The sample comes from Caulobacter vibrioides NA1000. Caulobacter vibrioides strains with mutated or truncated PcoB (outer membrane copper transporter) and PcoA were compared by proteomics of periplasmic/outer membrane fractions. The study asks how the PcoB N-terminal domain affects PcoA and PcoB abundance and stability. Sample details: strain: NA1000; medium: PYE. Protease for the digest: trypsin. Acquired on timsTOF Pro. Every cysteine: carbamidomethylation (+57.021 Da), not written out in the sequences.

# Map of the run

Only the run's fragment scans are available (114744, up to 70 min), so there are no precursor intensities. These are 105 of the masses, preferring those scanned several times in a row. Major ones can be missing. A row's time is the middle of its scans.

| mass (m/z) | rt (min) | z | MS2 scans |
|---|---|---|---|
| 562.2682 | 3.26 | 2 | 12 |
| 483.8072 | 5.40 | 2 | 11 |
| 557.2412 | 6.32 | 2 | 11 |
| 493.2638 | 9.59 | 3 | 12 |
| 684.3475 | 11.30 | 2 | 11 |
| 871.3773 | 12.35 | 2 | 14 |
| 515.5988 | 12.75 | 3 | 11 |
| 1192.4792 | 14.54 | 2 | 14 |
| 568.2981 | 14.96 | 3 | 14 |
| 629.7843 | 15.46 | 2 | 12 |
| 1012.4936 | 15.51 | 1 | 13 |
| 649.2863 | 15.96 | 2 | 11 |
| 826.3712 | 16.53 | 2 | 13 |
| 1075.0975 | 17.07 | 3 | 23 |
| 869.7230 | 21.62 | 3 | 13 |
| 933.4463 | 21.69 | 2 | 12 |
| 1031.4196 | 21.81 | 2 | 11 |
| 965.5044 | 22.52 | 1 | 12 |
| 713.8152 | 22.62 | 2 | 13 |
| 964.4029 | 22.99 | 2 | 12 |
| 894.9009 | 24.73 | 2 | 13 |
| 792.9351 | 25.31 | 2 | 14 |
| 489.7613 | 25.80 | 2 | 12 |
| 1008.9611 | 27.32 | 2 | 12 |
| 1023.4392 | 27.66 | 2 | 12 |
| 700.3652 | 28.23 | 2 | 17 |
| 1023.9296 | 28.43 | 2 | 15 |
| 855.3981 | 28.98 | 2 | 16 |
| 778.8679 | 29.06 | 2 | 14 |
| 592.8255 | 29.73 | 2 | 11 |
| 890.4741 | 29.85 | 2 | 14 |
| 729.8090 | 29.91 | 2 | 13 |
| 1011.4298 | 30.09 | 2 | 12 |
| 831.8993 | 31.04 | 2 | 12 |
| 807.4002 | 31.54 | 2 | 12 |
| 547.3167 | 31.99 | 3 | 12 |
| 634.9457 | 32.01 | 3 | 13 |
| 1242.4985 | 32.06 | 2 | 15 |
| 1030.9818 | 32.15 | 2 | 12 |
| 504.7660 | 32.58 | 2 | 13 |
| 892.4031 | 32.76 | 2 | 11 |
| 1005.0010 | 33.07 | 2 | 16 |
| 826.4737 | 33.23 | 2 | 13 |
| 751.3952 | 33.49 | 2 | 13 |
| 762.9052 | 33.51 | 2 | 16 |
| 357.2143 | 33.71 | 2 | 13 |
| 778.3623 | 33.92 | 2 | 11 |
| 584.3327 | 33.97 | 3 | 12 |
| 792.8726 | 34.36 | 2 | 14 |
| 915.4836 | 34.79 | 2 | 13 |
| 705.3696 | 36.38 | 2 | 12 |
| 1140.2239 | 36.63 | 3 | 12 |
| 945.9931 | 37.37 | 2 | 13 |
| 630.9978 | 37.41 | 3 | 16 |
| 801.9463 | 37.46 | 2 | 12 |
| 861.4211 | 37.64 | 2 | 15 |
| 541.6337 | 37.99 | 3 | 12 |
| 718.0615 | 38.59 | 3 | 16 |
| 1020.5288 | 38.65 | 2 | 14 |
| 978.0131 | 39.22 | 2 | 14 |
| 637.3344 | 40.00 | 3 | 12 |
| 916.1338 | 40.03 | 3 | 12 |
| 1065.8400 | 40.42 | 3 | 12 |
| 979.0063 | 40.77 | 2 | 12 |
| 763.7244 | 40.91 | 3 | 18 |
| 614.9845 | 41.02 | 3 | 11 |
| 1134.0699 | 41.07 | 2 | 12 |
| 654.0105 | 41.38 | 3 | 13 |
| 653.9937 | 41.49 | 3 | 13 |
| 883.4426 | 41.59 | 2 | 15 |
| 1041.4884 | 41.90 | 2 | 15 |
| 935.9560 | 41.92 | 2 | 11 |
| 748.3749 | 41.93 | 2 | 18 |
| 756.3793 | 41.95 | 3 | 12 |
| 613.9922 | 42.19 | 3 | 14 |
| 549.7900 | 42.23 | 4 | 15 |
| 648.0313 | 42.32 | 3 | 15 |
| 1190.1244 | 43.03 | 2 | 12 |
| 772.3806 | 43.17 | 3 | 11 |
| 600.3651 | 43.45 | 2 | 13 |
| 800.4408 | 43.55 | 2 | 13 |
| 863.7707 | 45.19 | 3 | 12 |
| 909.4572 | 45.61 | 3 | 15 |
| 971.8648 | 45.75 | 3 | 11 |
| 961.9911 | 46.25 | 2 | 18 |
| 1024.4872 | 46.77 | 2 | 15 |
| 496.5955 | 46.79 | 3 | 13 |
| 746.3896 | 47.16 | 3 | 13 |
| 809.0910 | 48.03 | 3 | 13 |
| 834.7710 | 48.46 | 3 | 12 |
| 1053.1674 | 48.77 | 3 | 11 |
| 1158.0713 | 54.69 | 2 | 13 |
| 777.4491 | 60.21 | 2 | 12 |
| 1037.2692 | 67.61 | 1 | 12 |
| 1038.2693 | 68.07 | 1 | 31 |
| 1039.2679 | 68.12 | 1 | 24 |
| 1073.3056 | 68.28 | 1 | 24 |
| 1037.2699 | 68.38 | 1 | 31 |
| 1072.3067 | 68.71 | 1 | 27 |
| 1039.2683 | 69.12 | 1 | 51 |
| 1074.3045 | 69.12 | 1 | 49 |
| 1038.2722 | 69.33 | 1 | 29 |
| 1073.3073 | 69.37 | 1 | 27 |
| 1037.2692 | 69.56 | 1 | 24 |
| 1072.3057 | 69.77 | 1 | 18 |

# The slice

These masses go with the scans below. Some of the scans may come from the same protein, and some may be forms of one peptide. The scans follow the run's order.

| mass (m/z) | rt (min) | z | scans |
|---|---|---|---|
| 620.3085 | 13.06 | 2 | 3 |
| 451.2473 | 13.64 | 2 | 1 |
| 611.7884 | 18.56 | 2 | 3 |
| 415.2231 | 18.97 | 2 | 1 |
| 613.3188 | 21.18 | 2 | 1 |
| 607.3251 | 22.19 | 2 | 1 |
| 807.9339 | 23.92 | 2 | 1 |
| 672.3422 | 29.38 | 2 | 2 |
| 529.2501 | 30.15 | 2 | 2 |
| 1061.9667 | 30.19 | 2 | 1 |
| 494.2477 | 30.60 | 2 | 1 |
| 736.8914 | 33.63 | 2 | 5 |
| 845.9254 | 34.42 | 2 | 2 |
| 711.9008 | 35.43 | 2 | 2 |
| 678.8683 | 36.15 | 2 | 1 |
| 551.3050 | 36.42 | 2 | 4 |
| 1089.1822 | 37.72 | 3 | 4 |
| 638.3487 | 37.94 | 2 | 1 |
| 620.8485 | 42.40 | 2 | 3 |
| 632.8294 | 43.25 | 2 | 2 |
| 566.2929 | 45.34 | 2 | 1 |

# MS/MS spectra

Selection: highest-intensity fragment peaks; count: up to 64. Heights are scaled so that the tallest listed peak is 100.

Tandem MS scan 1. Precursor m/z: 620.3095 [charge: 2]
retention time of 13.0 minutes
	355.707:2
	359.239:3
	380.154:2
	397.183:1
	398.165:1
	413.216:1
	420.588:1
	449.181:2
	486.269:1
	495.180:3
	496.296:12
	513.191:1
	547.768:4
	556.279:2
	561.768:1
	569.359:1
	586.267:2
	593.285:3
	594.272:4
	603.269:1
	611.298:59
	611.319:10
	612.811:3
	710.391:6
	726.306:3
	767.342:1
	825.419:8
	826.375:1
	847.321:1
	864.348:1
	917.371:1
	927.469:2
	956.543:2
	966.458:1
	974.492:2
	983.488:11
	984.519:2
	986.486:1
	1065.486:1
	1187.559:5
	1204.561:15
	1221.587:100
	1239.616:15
Fragment ions:
| m/z | ion |
|---|---|
| 355.707 | y6^2 |
| 359.239 | y3 |
| 397.183 | b4-H2O |
| 398.165 | b4-NH3 |
| 413.216 | y7^2 |
| 496.296 | y4 |
| 513.191 | b5-NH3 |
| 547.768 | y10-NH3^2 |
| 556.279 | y10^2 |
| 611.298 | precursor-H2O^2 |
| 611.319 | y5 |
| 710.391 | y6 |
| 726.306 | b7-H2O |
| 825.419 | y7 |
| 864.348 | b8-NH3 |
| 966.458 | y9-NH3 |
| 983.488 | y9 |
| 1065.486 | b10 |
Interpretation: QQGTDVDHAIR
Confidence: confident
Protein: Cobalt-zinc-cadmium resistance protein czcA (CCNA_02473, A0A0H3CC70)

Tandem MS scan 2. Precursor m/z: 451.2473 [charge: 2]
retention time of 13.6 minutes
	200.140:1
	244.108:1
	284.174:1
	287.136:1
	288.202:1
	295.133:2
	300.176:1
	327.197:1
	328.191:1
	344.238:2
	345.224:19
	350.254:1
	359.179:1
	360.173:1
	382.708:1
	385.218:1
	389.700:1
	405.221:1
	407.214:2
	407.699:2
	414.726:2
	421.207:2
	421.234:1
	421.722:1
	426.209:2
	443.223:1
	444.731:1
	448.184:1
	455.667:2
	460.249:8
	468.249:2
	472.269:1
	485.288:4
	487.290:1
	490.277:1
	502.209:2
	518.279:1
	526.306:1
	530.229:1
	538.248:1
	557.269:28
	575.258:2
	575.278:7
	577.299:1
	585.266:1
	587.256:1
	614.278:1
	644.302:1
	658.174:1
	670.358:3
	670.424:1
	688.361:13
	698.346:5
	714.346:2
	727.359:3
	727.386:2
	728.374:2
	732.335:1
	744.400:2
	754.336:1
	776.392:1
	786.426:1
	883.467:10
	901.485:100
Fragment ions:
| m/z | ion |
|---|---|
| 345.224 | y3 |
| 385.218 | internal RID |
| 443.223 | y4-NH3 |
| 460.249 | y4 |
| 557.269 | b5 |
| 575.278 | y5 |
| 670.358 | b6 |
| 688.361 | y6 |
| 901.485 | precursor |
Interpretation: GRIDDIGR
Confidence: confident
Protein: Cobalt-zinc-cadmium resistance protein czcA (CCNA_02473, A0A0H3CC70)

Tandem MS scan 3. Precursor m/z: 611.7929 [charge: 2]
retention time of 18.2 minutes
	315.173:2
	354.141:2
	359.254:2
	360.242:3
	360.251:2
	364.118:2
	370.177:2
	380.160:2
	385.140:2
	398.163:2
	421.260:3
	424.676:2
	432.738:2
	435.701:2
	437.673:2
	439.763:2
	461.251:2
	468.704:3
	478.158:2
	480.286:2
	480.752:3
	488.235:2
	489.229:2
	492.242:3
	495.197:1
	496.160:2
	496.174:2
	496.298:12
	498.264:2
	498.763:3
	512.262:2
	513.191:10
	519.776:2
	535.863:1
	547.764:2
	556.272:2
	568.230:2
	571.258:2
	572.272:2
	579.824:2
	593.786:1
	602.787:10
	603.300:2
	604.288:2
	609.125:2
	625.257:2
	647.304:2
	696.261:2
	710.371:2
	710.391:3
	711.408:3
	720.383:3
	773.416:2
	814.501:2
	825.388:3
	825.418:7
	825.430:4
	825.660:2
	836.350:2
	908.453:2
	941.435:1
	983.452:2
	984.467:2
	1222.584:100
Against scan 1, this peptide measures about 17.03 Da lighter. The peaks in common include that scan's y4, y6, y7 and y10^2.
Fragment ions:
| m/z | ion |
|---|---|
| 380.160 | b4-H2O |
| 398.163 | b4 |
| 492.242 | y9^2 |
| 496.298 | y4 |
| 513.191 | b5 |
| 547.764 | y10-NH3^2 |
| 556.272 | y10^2 |
| 602.787 | precursor-H2O^2 |
| 710.391 | y6 |
| 825.418 | y7 |
| 908.453 | y8-H2O |
Interpretation: [-17.0265]-QQGTDVDHAIR
Confidence: confident
Protein: Cobalt-zinc-cadmium resistance protein czcA (CCNA_02473, A0A0H3CC70)

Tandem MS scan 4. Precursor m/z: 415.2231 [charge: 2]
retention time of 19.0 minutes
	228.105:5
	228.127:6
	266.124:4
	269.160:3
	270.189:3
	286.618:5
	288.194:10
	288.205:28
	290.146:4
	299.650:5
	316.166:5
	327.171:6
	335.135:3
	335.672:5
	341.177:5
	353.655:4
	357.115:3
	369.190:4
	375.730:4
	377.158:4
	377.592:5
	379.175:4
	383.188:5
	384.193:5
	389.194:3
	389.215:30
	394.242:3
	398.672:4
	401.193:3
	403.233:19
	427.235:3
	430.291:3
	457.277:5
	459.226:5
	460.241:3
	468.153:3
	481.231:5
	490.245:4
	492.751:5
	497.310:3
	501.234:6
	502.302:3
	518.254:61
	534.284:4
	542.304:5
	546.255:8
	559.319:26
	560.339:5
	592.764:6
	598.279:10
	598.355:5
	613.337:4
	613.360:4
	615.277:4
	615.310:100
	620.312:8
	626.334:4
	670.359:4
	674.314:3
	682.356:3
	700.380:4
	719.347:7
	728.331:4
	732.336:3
Fragment ions:
| m/z | ion |
|---|---|
| 290.146 | y2 |
| 299.650 | y5-NH3^2 |
| 389.215 | y3 |
| 501.234 | y4-NH3 |
| 518.254 | y4 |
| 598.279 | y5-NH3 |
| 615.310 | y5 |
Interpretation: TLPEVDR
Confidence: tentative
Protein: Cobalt-zinc-cadmium resistance protein czcA (CCNA_02473, A0A0H3CC70), if the peptide is right

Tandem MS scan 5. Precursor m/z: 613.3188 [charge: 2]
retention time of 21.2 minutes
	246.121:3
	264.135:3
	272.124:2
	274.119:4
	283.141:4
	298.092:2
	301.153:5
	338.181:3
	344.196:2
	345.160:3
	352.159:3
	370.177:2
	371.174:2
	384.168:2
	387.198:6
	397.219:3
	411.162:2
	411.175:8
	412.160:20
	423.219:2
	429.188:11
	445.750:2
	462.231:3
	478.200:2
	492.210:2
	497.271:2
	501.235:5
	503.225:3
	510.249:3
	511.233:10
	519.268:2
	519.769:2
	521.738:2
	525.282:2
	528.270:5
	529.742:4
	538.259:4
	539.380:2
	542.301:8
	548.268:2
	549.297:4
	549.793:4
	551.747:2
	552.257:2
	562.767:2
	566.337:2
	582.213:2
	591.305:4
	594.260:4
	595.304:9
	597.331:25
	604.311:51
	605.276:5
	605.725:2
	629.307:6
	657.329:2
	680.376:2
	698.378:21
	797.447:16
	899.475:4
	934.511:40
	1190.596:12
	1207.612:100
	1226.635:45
Fragment ions:
| m/z | ion |
|---|---|
| 264.135 | a2 |
| 274.119 | b2-H2O |
| 338.181 | internal HVT |
| 370.177 | y3-NH3 |
| 387.198 | y3 |
| 411.175 | b3-H2O |
| 412.160 | b3-NH3 |
| 429.188 | b3 |
| 510.249 | b4-H2O |
| 511.233 | b4-NH3 |
| 549.297 | y9^2 |
| 597.331 | y5 |
| 604.311 | precursor-H2O^2 |
| 629.307 | b5 |
| 680.376 | y6-H2O |
| 698.378 | y6 |
| 797.447 | y7 |
| 934.511 | y8 |
Interpretation: QYHVTPLPDR
Confidence: confident
Protein: Cobalt-zinc-cadmium resistance protein czcA (CCNA_02473, A0A0H3CC70)

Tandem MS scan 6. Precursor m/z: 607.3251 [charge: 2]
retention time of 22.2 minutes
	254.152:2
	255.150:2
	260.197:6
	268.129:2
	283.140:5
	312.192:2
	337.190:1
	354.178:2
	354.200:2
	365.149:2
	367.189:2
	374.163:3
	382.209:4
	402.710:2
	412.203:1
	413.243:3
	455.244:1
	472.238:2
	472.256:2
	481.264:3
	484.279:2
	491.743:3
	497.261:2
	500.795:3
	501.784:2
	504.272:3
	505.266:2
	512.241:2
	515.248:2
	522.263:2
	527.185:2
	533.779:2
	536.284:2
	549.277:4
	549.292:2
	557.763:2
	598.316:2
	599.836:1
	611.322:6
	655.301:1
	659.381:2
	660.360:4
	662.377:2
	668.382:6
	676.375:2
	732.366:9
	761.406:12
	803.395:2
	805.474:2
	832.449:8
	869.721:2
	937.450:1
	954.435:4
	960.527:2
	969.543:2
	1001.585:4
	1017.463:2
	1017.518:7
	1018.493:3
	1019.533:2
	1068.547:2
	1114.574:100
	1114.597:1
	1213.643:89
Fragment ions:
| m/z | ion |
|---|---|
| 254.152 | b3 |
| 260.197 | y2 |
| 283.140 | internal PGQ |
| 354.178 | internal PGQA |
| 382.209 | b4 |
| 472.238 | y9-NH3^2 |
| 504.272 | y4 |
| 536.284 | b6-H2O |
| 549.277 | y11-NH3^2 |
| 598.316 | precursor-H2O^2 |
| 611.322 | b7 |
| 660.360 | y6 |
| 761.406 | y7 |
| 832.449 | y8 |
| 954.435 | b10 |
| 1017.518 | y10 |
| 1114.574 | y11 |
| 1213.643 | precursor |
Interpretation: VPGQATGVEDLK
Confidence: confident
Protein: Cobalt-zinc-cadmium resistance protein czcA (CCNA_02473, A0A0H3CC70)

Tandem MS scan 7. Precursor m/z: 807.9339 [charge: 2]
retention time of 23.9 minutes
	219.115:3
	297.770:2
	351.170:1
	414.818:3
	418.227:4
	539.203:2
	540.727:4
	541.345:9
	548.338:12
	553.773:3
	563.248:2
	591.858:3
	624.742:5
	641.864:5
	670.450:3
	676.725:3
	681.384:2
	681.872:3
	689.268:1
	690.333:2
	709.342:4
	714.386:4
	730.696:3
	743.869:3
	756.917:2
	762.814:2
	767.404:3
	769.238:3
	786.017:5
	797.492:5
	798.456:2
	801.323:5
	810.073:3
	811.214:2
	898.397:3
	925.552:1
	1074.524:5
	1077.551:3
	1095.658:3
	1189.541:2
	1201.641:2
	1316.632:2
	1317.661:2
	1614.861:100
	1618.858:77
Fragment ions:
| m/z | ion |
|---|---|
| 541.345 | y5 |
| 548.338 | y10^2 |
| 797.492 | y7 |
| 925.552 | y8 |
| 1074.524 | b10 |
| 1095.658 | y10 |
| 1614.861 | precursor |
Interpretation: AEGFDAVQQKPVVAR
Confidence: fairly confident
Protein: histidine kinase (CCNA_03083, A0A0H3CAQ3)

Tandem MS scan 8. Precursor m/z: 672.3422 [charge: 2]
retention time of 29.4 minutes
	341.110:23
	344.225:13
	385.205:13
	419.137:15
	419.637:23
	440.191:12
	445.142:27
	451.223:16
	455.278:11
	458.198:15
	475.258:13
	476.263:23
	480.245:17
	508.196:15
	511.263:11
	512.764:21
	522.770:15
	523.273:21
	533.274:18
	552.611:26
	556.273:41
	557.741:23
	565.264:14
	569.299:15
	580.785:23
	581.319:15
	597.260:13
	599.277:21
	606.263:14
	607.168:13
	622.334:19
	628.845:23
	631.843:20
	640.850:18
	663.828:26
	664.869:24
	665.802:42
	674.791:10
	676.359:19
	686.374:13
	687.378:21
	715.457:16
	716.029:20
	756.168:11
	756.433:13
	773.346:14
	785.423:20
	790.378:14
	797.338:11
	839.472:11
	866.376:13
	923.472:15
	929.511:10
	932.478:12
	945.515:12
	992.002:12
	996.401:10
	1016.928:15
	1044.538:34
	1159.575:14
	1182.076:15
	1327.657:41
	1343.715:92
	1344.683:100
Fragment ions: none made
Interpretation: no reliable match

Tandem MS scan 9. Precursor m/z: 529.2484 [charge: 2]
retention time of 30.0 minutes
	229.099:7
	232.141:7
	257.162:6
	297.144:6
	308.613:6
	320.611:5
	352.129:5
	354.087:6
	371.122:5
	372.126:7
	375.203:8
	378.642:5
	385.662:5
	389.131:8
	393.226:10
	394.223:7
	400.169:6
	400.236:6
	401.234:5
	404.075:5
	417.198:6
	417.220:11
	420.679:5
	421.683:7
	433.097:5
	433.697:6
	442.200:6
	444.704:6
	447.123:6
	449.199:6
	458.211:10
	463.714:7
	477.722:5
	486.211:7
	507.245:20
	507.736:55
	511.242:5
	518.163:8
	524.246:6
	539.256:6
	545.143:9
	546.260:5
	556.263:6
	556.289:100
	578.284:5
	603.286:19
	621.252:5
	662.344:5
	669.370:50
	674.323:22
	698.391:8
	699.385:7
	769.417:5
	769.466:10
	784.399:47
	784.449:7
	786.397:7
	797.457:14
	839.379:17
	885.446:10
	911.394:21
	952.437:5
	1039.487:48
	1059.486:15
Fragment ions:
| m/z | ion |
|---|---|
| 371.122 | b4-H2O |
| 389.131 | b4 |
| 393.226 | y3 |
| 539.256 | y4-NH3 |
| 556.289 | y4 |
| 669.370 | y5 |
| 784.399 | y6 |
| 885.446 | y7 |
Interpretation: DGTDIYFAR
Confidence: confident
Protein: Cobalt-zinc-cadmium resistance protein czcA (CCNA_02473, A0A0H3CC70)
Another precursor seems to contribute: LRELEGVLAGEGQGR, charge 3, m/z 528.62; its peaks: y2 232.141, y4 417.220, y5 546.260, y6 603.286, y7 674.323, b7 797.457

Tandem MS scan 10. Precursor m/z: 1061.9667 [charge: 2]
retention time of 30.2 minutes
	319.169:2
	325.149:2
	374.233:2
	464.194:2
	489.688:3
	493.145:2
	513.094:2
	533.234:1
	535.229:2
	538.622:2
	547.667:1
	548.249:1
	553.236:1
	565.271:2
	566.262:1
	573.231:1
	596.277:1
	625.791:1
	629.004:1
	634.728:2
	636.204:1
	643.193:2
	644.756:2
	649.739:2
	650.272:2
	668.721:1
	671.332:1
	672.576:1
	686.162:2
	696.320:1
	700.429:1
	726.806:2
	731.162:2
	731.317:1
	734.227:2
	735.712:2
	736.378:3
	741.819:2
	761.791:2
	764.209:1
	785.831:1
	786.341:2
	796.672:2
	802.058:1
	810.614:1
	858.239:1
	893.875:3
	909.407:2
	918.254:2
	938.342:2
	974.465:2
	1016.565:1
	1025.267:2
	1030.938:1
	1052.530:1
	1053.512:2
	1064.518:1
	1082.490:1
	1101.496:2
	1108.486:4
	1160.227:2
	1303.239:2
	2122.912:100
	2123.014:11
Fragment ions:
| m/z | ion |
|---|---|
| 464.194 | y3 |
| 535.229 | y4 |
| 548.249 | b5-H2O |
| 553.236 | y10-NH3^2 |
| 566.262 | b5 |
| 909.407 | y17^2 |
| 1082.490 | b11-H2O |
| 2122.912 | precursor |
Interpretation: FGTPYAGGYSVDTNTGAECR
Confidence: tentative
Protein: 17 kDa surface antigen (osrP, A0A0H3C4U7), if the peptide is right

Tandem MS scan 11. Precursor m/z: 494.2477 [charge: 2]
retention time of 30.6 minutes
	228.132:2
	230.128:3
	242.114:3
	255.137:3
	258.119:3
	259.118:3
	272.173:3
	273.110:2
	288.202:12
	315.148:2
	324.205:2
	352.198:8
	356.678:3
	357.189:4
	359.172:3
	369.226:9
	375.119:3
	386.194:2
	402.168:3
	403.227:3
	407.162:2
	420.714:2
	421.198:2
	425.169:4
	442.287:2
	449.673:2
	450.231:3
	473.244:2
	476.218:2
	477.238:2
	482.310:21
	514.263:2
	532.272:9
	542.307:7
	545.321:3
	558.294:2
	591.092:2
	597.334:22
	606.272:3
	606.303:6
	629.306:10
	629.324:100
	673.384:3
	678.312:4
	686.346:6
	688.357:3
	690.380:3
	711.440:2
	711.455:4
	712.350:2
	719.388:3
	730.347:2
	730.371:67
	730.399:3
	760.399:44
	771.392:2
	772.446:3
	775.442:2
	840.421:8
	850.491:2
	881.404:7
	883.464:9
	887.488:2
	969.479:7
Fragment ions:
| m/z | ion |
|---|---|
| 230.128 | a2 |
| 258.119 | b2 |
| 288.202 | y2 |
| 356.678 | y6-H2O^2 |
| 359.172 | b3 |
| 403.227 | y3 |
| 514.263 | y4-H2O |
| 532.272 | y4 |
| 629.324 | y5 |
| 712.350 | y6-H2O |
| 730.371 | y6 |
Interpretation: AWTPEDLR
Confidence: confident
Protein: Cobalt-zinc-cadmium resistance protein czcA (CCNA_02473, A0A0H3CC70)
Another precursor seems to contribute: NLYDLPPR, charge 2, m/z 494.27; its peaks: b2 228.132, y2 272.173, y3 369.226, y4 482.310, y5 597.334, y6 760.399

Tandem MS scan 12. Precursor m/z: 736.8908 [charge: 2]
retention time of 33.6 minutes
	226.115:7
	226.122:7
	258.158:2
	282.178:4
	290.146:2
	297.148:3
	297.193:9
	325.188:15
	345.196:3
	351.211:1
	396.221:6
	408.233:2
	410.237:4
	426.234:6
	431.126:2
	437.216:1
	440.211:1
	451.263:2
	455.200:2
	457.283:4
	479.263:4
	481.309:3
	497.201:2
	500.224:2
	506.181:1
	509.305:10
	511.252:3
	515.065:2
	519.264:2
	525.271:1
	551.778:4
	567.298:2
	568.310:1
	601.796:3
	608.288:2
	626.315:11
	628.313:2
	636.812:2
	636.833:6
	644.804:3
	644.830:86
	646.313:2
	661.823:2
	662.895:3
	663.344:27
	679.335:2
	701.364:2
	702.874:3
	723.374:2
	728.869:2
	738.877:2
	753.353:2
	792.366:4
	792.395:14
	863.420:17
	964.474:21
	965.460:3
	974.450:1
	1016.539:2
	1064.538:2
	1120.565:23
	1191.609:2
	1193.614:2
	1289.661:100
Fragment ions:
| m/z | ion |
|---|---|
| 282.178 | b3 |
| 290.146 | y2 |
| 325.188 | internal PAGV |
| 410.237 | b5 |
| 426.234 | internal PAGVT |
| 481.309 | a6 |
| 509.305 | b6 |
| 551.778 | y10-H2O^2 |
| 644.830 | y12^2 |
| 646.313 | y5-NH3 |
| 663.344 | y5 |
| 701.364 | y13^2 |
| 792.395 | y6 |
| 863.420 | y7 |
| 964.474 | y8 |
| 1120.565 | y10 |
| 1191.609 | y11 |
Interpretation: ALPAGVTAEPIYDR
Confidence: confident
Protein: Cobalt-zinc-cadmium resistance protein czcA (CCNA_02473, A0A0H3CC70)

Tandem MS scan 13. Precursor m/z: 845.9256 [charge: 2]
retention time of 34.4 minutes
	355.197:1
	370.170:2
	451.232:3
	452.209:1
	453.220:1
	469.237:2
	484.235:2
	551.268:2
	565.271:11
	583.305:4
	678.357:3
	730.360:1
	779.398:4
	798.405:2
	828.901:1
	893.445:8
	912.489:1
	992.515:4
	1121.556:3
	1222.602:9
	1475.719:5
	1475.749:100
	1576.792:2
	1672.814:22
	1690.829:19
Fragment ions:
| m/z | ion |
|---|---|
| 355.197 | internal TPGV |
| 370.170 | b4 |
| 451.232 | y3 |
| 452.209 | b5-NH3 |
| 469.237 | b5 |
| 484.235 | internal PGVTE |
| 565.271 | y5 |
| 583.305 | internal PGVTEV |
| 678.357 | y6 |
| 779.398 | y7 |
| 798.405 | b8 |
| 893.445 | y8 |
| 992.515 | y9 |
| 1121.556 | y10 |
| 1222.602 | y11 |
| 1475.749 | y14 |
| 1576.792 | y15 |
| 1690.829 | precursor |
Interpretation: NTPGVTEVNTIGGFER
Confidence: confident
Protein: Cobalt-zinc-cadmium resistance protein czcA (CCNA_02473, A0A0H3CC70)

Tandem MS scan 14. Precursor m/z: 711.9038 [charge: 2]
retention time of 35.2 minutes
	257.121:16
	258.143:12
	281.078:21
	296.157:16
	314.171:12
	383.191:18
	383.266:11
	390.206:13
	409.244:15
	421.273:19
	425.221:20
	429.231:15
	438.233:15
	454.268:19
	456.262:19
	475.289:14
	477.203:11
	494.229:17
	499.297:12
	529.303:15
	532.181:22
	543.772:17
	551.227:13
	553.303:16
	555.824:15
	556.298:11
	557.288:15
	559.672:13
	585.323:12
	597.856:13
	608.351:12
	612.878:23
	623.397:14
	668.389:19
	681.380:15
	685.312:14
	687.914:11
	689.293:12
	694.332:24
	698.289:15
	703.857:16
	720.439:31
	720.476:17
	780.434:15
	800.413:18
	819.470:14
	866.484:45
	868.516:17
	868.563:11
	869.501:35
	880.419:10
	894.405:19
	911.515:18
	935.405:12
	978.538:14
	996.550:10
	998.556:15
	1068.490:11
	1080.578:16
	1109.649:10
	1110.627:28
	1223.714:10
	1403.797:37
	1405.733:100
Fragment ions:
| m/z | ion |
|---|---|
| 296.157 | b3-H2O |
| 314.171 | b3 |
| 409.244 | b4-H2O |
| 556.298 | b5 |
| 720.439 | y7 |
| 800.413 | b7 |
| 978.538 | y9-H2O |
| 996.550 | y9 |
Interpretation: EALIEFPPGPKPK
Confidence: fairly confident
Protein: Uncharacterized protein (CCNA_00923, A0A0H3C4Y4)

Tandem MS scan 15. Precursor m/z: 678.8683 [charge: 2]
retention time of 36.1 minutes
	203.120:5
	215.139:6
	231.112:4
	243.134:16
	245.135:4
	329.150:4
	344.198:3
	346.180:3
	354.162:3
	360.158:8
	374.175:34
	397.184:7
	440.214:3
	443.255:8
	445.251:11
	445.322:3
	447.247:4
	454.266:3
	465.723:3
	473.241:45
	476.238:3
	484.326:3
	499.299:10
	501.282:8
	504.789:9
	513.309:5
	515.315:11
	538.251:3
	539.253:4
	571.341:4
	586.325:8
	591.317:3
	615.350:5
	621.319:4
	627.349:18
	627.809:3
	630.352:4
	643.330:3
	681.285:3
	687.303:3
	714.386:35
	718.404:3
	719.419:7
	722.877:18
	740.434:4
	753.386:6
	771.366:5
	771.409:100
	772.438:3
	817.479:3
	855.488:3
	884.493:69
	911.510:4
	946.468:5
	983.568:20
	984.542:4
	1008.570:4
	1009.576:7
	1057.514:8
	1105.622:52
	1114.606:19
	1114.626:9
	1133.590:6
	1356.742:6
Fragment ions:
| m/z | ion |
|---|---|
| 215.139 | a2 |
| 243.134 | b2 |
| 344.198 | internal MVI |
| 346.180 | a3 |
| 360.158 | internal EMV |
| 374.175 | b3 |
| 397.184 | internal GPNQ |
| 473.241 | b4 |
| 586.325 | b5 |
| 714.386 | y6 |
| 771.409 | y7 |
| 884.493 | y8 |
| 983.568 | y9 |
| 1114.606 | y10 |
Interpretation: IEMVIGPNQISR
Confidence: fairly confident
Protein: Cobalt-zinc-cadmium resistance protein czcA (CCNA_02473, A0A0H3CC70)

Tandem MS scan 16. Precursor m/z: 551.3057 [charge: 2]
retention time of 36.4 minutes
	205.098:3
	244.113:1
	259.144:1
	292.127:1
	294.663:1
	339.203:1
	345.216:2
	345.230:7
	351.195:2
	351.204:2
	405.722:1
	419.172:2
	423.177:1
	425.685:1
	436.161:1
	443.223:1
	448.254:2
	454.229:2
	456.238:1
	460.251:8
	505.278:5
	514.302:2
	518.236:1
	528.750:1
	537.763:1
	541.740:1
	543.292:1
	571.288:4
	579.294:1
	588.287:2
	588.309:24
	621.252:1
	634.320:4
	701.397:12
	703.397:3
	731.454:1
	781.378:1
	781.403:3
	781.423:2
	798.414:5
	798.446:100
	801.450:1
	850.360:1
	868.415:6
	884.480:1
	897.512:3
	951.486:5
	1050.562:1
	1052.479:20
Fragment ions:
| m/z | ion |
|---|---|
| 205.098 | b2 |
| 294.663 | y5^2 |
| 339.203 | internal PLQ |
| 345.230 | y3 |
| 351.204 | y6^2 |
| 443.223 | y4-NH3 |
| 454.229 | internal PLQD |
| 460.251 | y4 |
| 514.302 | b5 |
| 571.288 | y5-NH3 |
| 588.309 | y5 |
| 701.397 | y6 |
| 781.423 | y7-NH3 |
| 798.446 | y7 |
| 897.512 | y8 |
Interpretation: GFVPLQDVAR
Confidence: confident
Protein: Cobalt-zinc-cadmium resistance protein czcA (CCNA_02473, A0A0H3CC70)

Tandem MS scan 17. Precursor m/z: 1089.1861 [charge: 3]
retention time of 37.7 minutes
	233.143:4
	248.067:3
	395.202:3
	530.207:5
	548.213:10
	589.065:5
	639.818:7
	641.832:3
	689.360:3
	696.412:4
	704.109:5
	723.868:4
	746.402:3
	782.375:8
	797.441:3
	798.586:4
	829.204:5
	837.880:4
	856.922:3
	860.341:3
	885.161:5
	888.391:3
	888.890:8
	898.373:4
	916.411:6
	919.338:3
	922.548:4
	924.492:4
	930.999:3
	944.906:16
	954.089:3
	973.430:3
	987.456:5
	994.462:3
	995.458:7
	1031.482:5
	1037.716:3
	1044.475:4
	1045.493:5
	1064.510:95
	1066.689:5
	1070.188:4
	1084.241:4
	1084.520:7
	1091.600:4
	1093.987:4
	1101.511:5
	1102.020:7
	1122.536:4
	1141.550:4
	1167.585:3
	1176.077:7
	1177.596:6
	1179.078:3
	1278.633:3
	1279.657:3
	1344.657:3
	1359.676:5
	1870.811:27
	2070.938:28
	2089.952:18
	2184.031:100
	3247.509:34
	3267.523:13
Fragment ions: none made
Interpretation: not identified

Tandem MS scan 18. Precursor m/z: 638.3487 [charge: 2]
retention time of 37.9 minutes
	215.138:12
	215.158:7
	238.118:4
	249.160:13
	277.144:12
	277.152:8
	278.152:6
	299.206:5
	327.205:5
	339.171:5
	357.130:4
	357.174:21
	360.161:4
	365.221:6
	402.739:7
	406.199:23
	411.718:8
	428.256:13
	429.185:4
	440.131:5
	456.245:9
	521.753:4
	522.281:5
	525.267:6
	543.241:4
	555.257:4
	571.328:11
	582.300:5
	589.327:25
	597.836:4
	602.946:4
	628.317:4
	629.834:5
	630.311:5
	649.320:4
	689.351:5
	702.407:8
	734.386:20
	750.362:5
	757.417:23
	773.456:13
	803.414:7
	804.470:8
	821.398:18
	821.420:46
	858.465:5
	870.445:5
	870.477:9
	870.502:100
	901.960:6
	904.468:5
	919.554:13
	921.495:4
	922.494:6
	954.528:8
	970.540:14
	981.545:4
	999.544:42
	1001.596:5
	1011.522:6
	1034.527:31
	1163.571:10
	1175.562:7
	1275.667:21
Fragment ions:
| m/z | ion |
|---|---|
| 249.160 | a2 |
| 277.152 | b2 |
| 406.199 | b3 |
| 571.328 | y5-H2O |
| 589.327 | y5 |
| 629.834 | precursor-NH3^2 |
| 702.407 | y6 |
| 773.456 | y7 |
| 870.502 | y8 |
| 981.545 | y9-H2O |
| 999.544 | y9 |
Interpretation: LYEPALETALR
Confidence: confident
Protein: Cobalt-zinc-cadmium resistance protein czcA (CCNA_02473, A0A0H3CC70)
Another precursor seems to contribute: LENVSLEM[+15.9949]LGR, charge 2, m/z 638.83; its peaks: b3 357.174, b4 456.245, y6 734.386, y7 821.420, y9 1034.527, y10 1163.571

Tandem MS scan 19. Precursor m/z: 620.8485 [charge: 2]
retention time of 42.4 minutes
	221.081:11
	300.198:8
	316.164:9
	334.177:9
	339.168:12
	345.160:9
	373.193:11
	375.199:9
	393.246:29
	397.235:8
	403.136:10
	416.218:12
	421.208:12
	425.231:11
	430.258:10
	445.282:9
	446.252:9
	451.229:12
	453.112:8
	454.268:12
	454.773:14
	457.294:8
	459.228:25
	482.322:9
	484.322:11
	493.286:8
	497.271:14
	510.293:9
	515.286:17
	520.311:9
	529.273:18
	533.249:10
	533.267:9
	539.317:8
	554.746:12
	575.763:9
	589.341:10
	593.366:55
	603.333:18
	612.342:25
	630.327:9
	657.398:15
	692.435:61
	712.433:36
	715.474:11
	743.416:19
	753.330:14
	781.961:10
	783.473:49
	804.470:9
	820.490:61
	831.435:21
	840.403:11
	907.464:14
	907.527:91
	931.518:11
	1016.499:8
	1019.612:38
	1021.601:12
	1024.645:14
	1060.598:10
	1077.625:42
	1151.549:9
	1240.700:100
Fragment ions:
| m/z | ion |
|---|---|
| 316.164 | b3-H2O |
| 334.177 | b3 |
| 393.246 | y3 |
| 421.208 | b4 |
| 454.268 | y8^2 |
| 539.317 | y10^2 |
| 593.366 | y5 |
| 612.342 | precursor-NH3^2 |
| 630.327 | b6-H2O |
| 692.435 | y6 |
| 820.490 | y7 |
| 831.435 | b8-NH3 |
| 907.527 | y8 |
| 1060.598 | y10-NH3 |
| 1077.625 | y10 |
| 1240.700 | precursor |
Interpretation: YGLSQVTVVFK
Confidence: confident
Protein: Cobalt-zinc-cadmium resistance protein czcA (CCNA_02473, A0A0H3CC70)

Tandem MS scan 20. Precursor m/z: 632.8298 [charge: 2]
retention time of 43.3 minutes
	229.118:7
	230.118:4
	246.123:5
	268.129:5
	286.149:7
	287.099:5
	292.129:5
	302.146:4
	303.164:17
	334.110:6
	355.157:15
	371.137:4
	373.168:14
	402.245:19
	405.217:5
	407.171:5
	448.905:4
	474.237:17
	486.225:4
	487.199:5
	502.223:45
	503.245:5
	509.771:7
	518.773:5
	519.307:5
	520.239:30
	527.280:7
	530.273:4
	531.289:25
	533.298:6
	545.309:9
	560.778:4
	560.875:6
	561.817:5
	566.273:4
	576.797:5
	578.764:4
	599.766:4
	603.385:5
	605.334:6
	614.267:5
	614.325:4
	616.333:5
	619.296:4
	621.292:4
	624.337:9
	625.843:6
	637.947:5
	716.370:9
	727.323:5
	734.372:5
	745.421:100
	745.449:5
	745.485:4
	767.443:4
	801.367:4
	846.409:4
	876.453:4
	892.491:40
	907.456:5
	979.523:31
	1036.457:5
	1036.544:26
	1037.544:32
Fragment ions:
| m/z | ion |
|---|---|
| 229.118 | b2 |
| 268.129 | b3-H2O |
| 286.149 | y2-NH3 |
| 292.129 | internal GSF |
| 355.157 | b4-H2O |
| 373.168 | b4 |
| 402.245 | y3 |
| 509.771 | y9-H2O^2 |
| 518.773 | y9^2 |
| 520.239 | b5 |
| 531.289 | y4 |
| 614.325 | y5-H2O |
| 734.372 | b7 |
| 745.421 | y6 |
| 892.491 | y7 |
| 979.523 | y8 |
| 1036.544 | y9 |
| 1037.544 | y9 iso1 |
Interpretation: DLGSFITEVQR
Confidence: confident
Protein: Cobalt-zinc-cadmium resistance protein czcA (CCNA_02473, A0A0H3CC70)

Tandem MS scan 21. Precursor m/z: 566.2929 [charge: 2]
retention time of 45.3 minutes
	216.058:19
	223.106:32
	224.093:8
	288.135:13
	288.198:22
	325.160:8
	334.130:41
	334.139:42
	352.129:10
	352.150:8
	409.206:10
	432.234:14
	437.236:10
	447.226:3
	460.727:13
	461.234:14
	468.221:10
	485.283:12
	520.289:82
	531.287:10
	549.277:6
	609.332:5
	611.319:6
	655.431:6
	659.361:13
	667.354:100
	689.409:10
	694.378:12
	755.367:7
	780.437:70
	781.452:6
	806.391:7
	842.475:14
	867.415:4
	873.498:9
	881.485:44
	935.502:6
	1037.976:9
Fragment ions:
| m/z | ion |
|---|---|
| 223.106 | a2 |
| 334.139 | b3-H2O |
| 352.150 | b3 |
| 447.226 | b4-H2O |
| 520.289 | y4 |
| 667.354 | y5 |
| 780.437 | y6 |
| 881.485 | y7 |
Interpretation: SYTIFPFTR
Confidence: confident
Protein: Flagellar biosynthetic protein FliR (fliR, Q45975)

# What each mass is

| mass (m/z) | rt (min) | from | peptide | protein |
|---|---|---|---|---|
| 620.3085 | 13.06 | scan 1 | QQGTDVDHAIR | Cobalt-zinc-cadmium resistance protein czcA (A0A0H3CC70) |
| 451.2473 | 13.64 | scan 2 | GRIDDIGR | Cobalt-zinc-cadmium resistance protein czcA (A0A0H3CC70) |
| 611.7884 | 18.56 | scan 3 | [-17.0265]-QQGTDVDHAIR | Cobalt-zinc-cadmium resistance protein czcA (A0A0H3CC70) |
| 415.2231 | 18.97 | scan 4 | TLPEVDR (uncertain) | Cobalt-zinc-cadmium resistance protein czcA (A0A0H3CC70), if the peptide is right |
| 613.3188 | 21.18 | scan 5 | QYHVTPLPDR | Cobalt-zinc-cadmium resistance protein czcA (A0A0H3CC70) |
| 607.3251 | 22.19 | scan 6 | VPGQATGVEDLK | Cobalt-zinc-cadmium resistance protein czcA (A0A0H3CC70) |
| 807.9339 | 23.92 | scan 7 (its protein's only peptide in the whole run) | AEGFDAVQQKPVVAR | histidine kinase (A0A0H3CAQ3) (rests on one peptide) |
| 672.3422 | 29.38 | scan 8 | no label | - |
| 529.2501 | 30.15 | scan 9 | DGTDIYFAR | Cobalt-zinc-cadmium resistance protein czcA (A0A0H3CC70) |
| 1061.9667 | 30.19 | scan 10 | FGTPYAGGYSVDTNTGAECR (uncertain) | osrP, if the peptide is right |
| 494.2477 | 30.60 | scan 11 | AWTPEDLR | Cobalt-zinc-cadmium resistance protein czcA (A0A0H3CC70) |
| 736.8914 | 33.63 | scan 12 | ALPAGVTAEPIYDR | Cobalt-zinc-cadmium resistance protein czcA (A0A0H3CC70) |
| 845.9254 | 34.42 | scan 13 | NTPGVTEVNTIGGFER | Cobalt-zinc-cadmium resistance protein czcA (A0A0H3CC70) |
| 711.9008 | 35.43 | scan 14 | EALIEFPPGPKPK | Uncharacterized protein (A0A0H3C4Y4) |
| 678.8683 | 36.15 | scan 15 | IEMVIGPNQISR | Cobalt-zinc-cadmium resistance protein czcA (A0A0H3CC70) |
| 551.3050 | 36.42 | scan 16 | GFVPLQDVAR | Cobalt-zinc-cadmium resistance protein czcA (A0A0H3CC70) |
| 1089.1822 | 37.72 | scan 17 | no label | - |
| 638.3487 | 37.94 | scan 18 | LYEPALETALR | Cobalt-zinc-cadmium resistance protein czcA (A0A0H3CC70) |
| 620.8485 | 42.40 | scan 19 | YGLSQVTVVFK | Cobalt-zinc-cadmium resistance protein czcA (A0A0H3CC70) |
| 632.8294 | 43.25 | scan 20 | DLGSFITEVQR | Cobalt-zinc-cadmium resistance protein czcA (A0A0H3CC70) |
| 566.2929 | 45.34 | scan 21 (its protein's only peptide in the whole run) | SYTIFPFTR | fliR (rests on one peptide) |

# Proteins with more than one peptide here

- Scans 1, 2, 3, 5, 6, 9, 11, 12, 13, 15, 16, 18, 19 and 20: 13 peptides of Cobalt-zinc-cadmium resistance protein czcA (CCNA_02473, A0A0H3CC70). These scans cover residues 102-121, 171-178, 191-216, 254-265, 333-346, 539-549, 795-802, 816-837, 854-864 and 975-985 of its 1057 residues. Scan 4 may belong here too.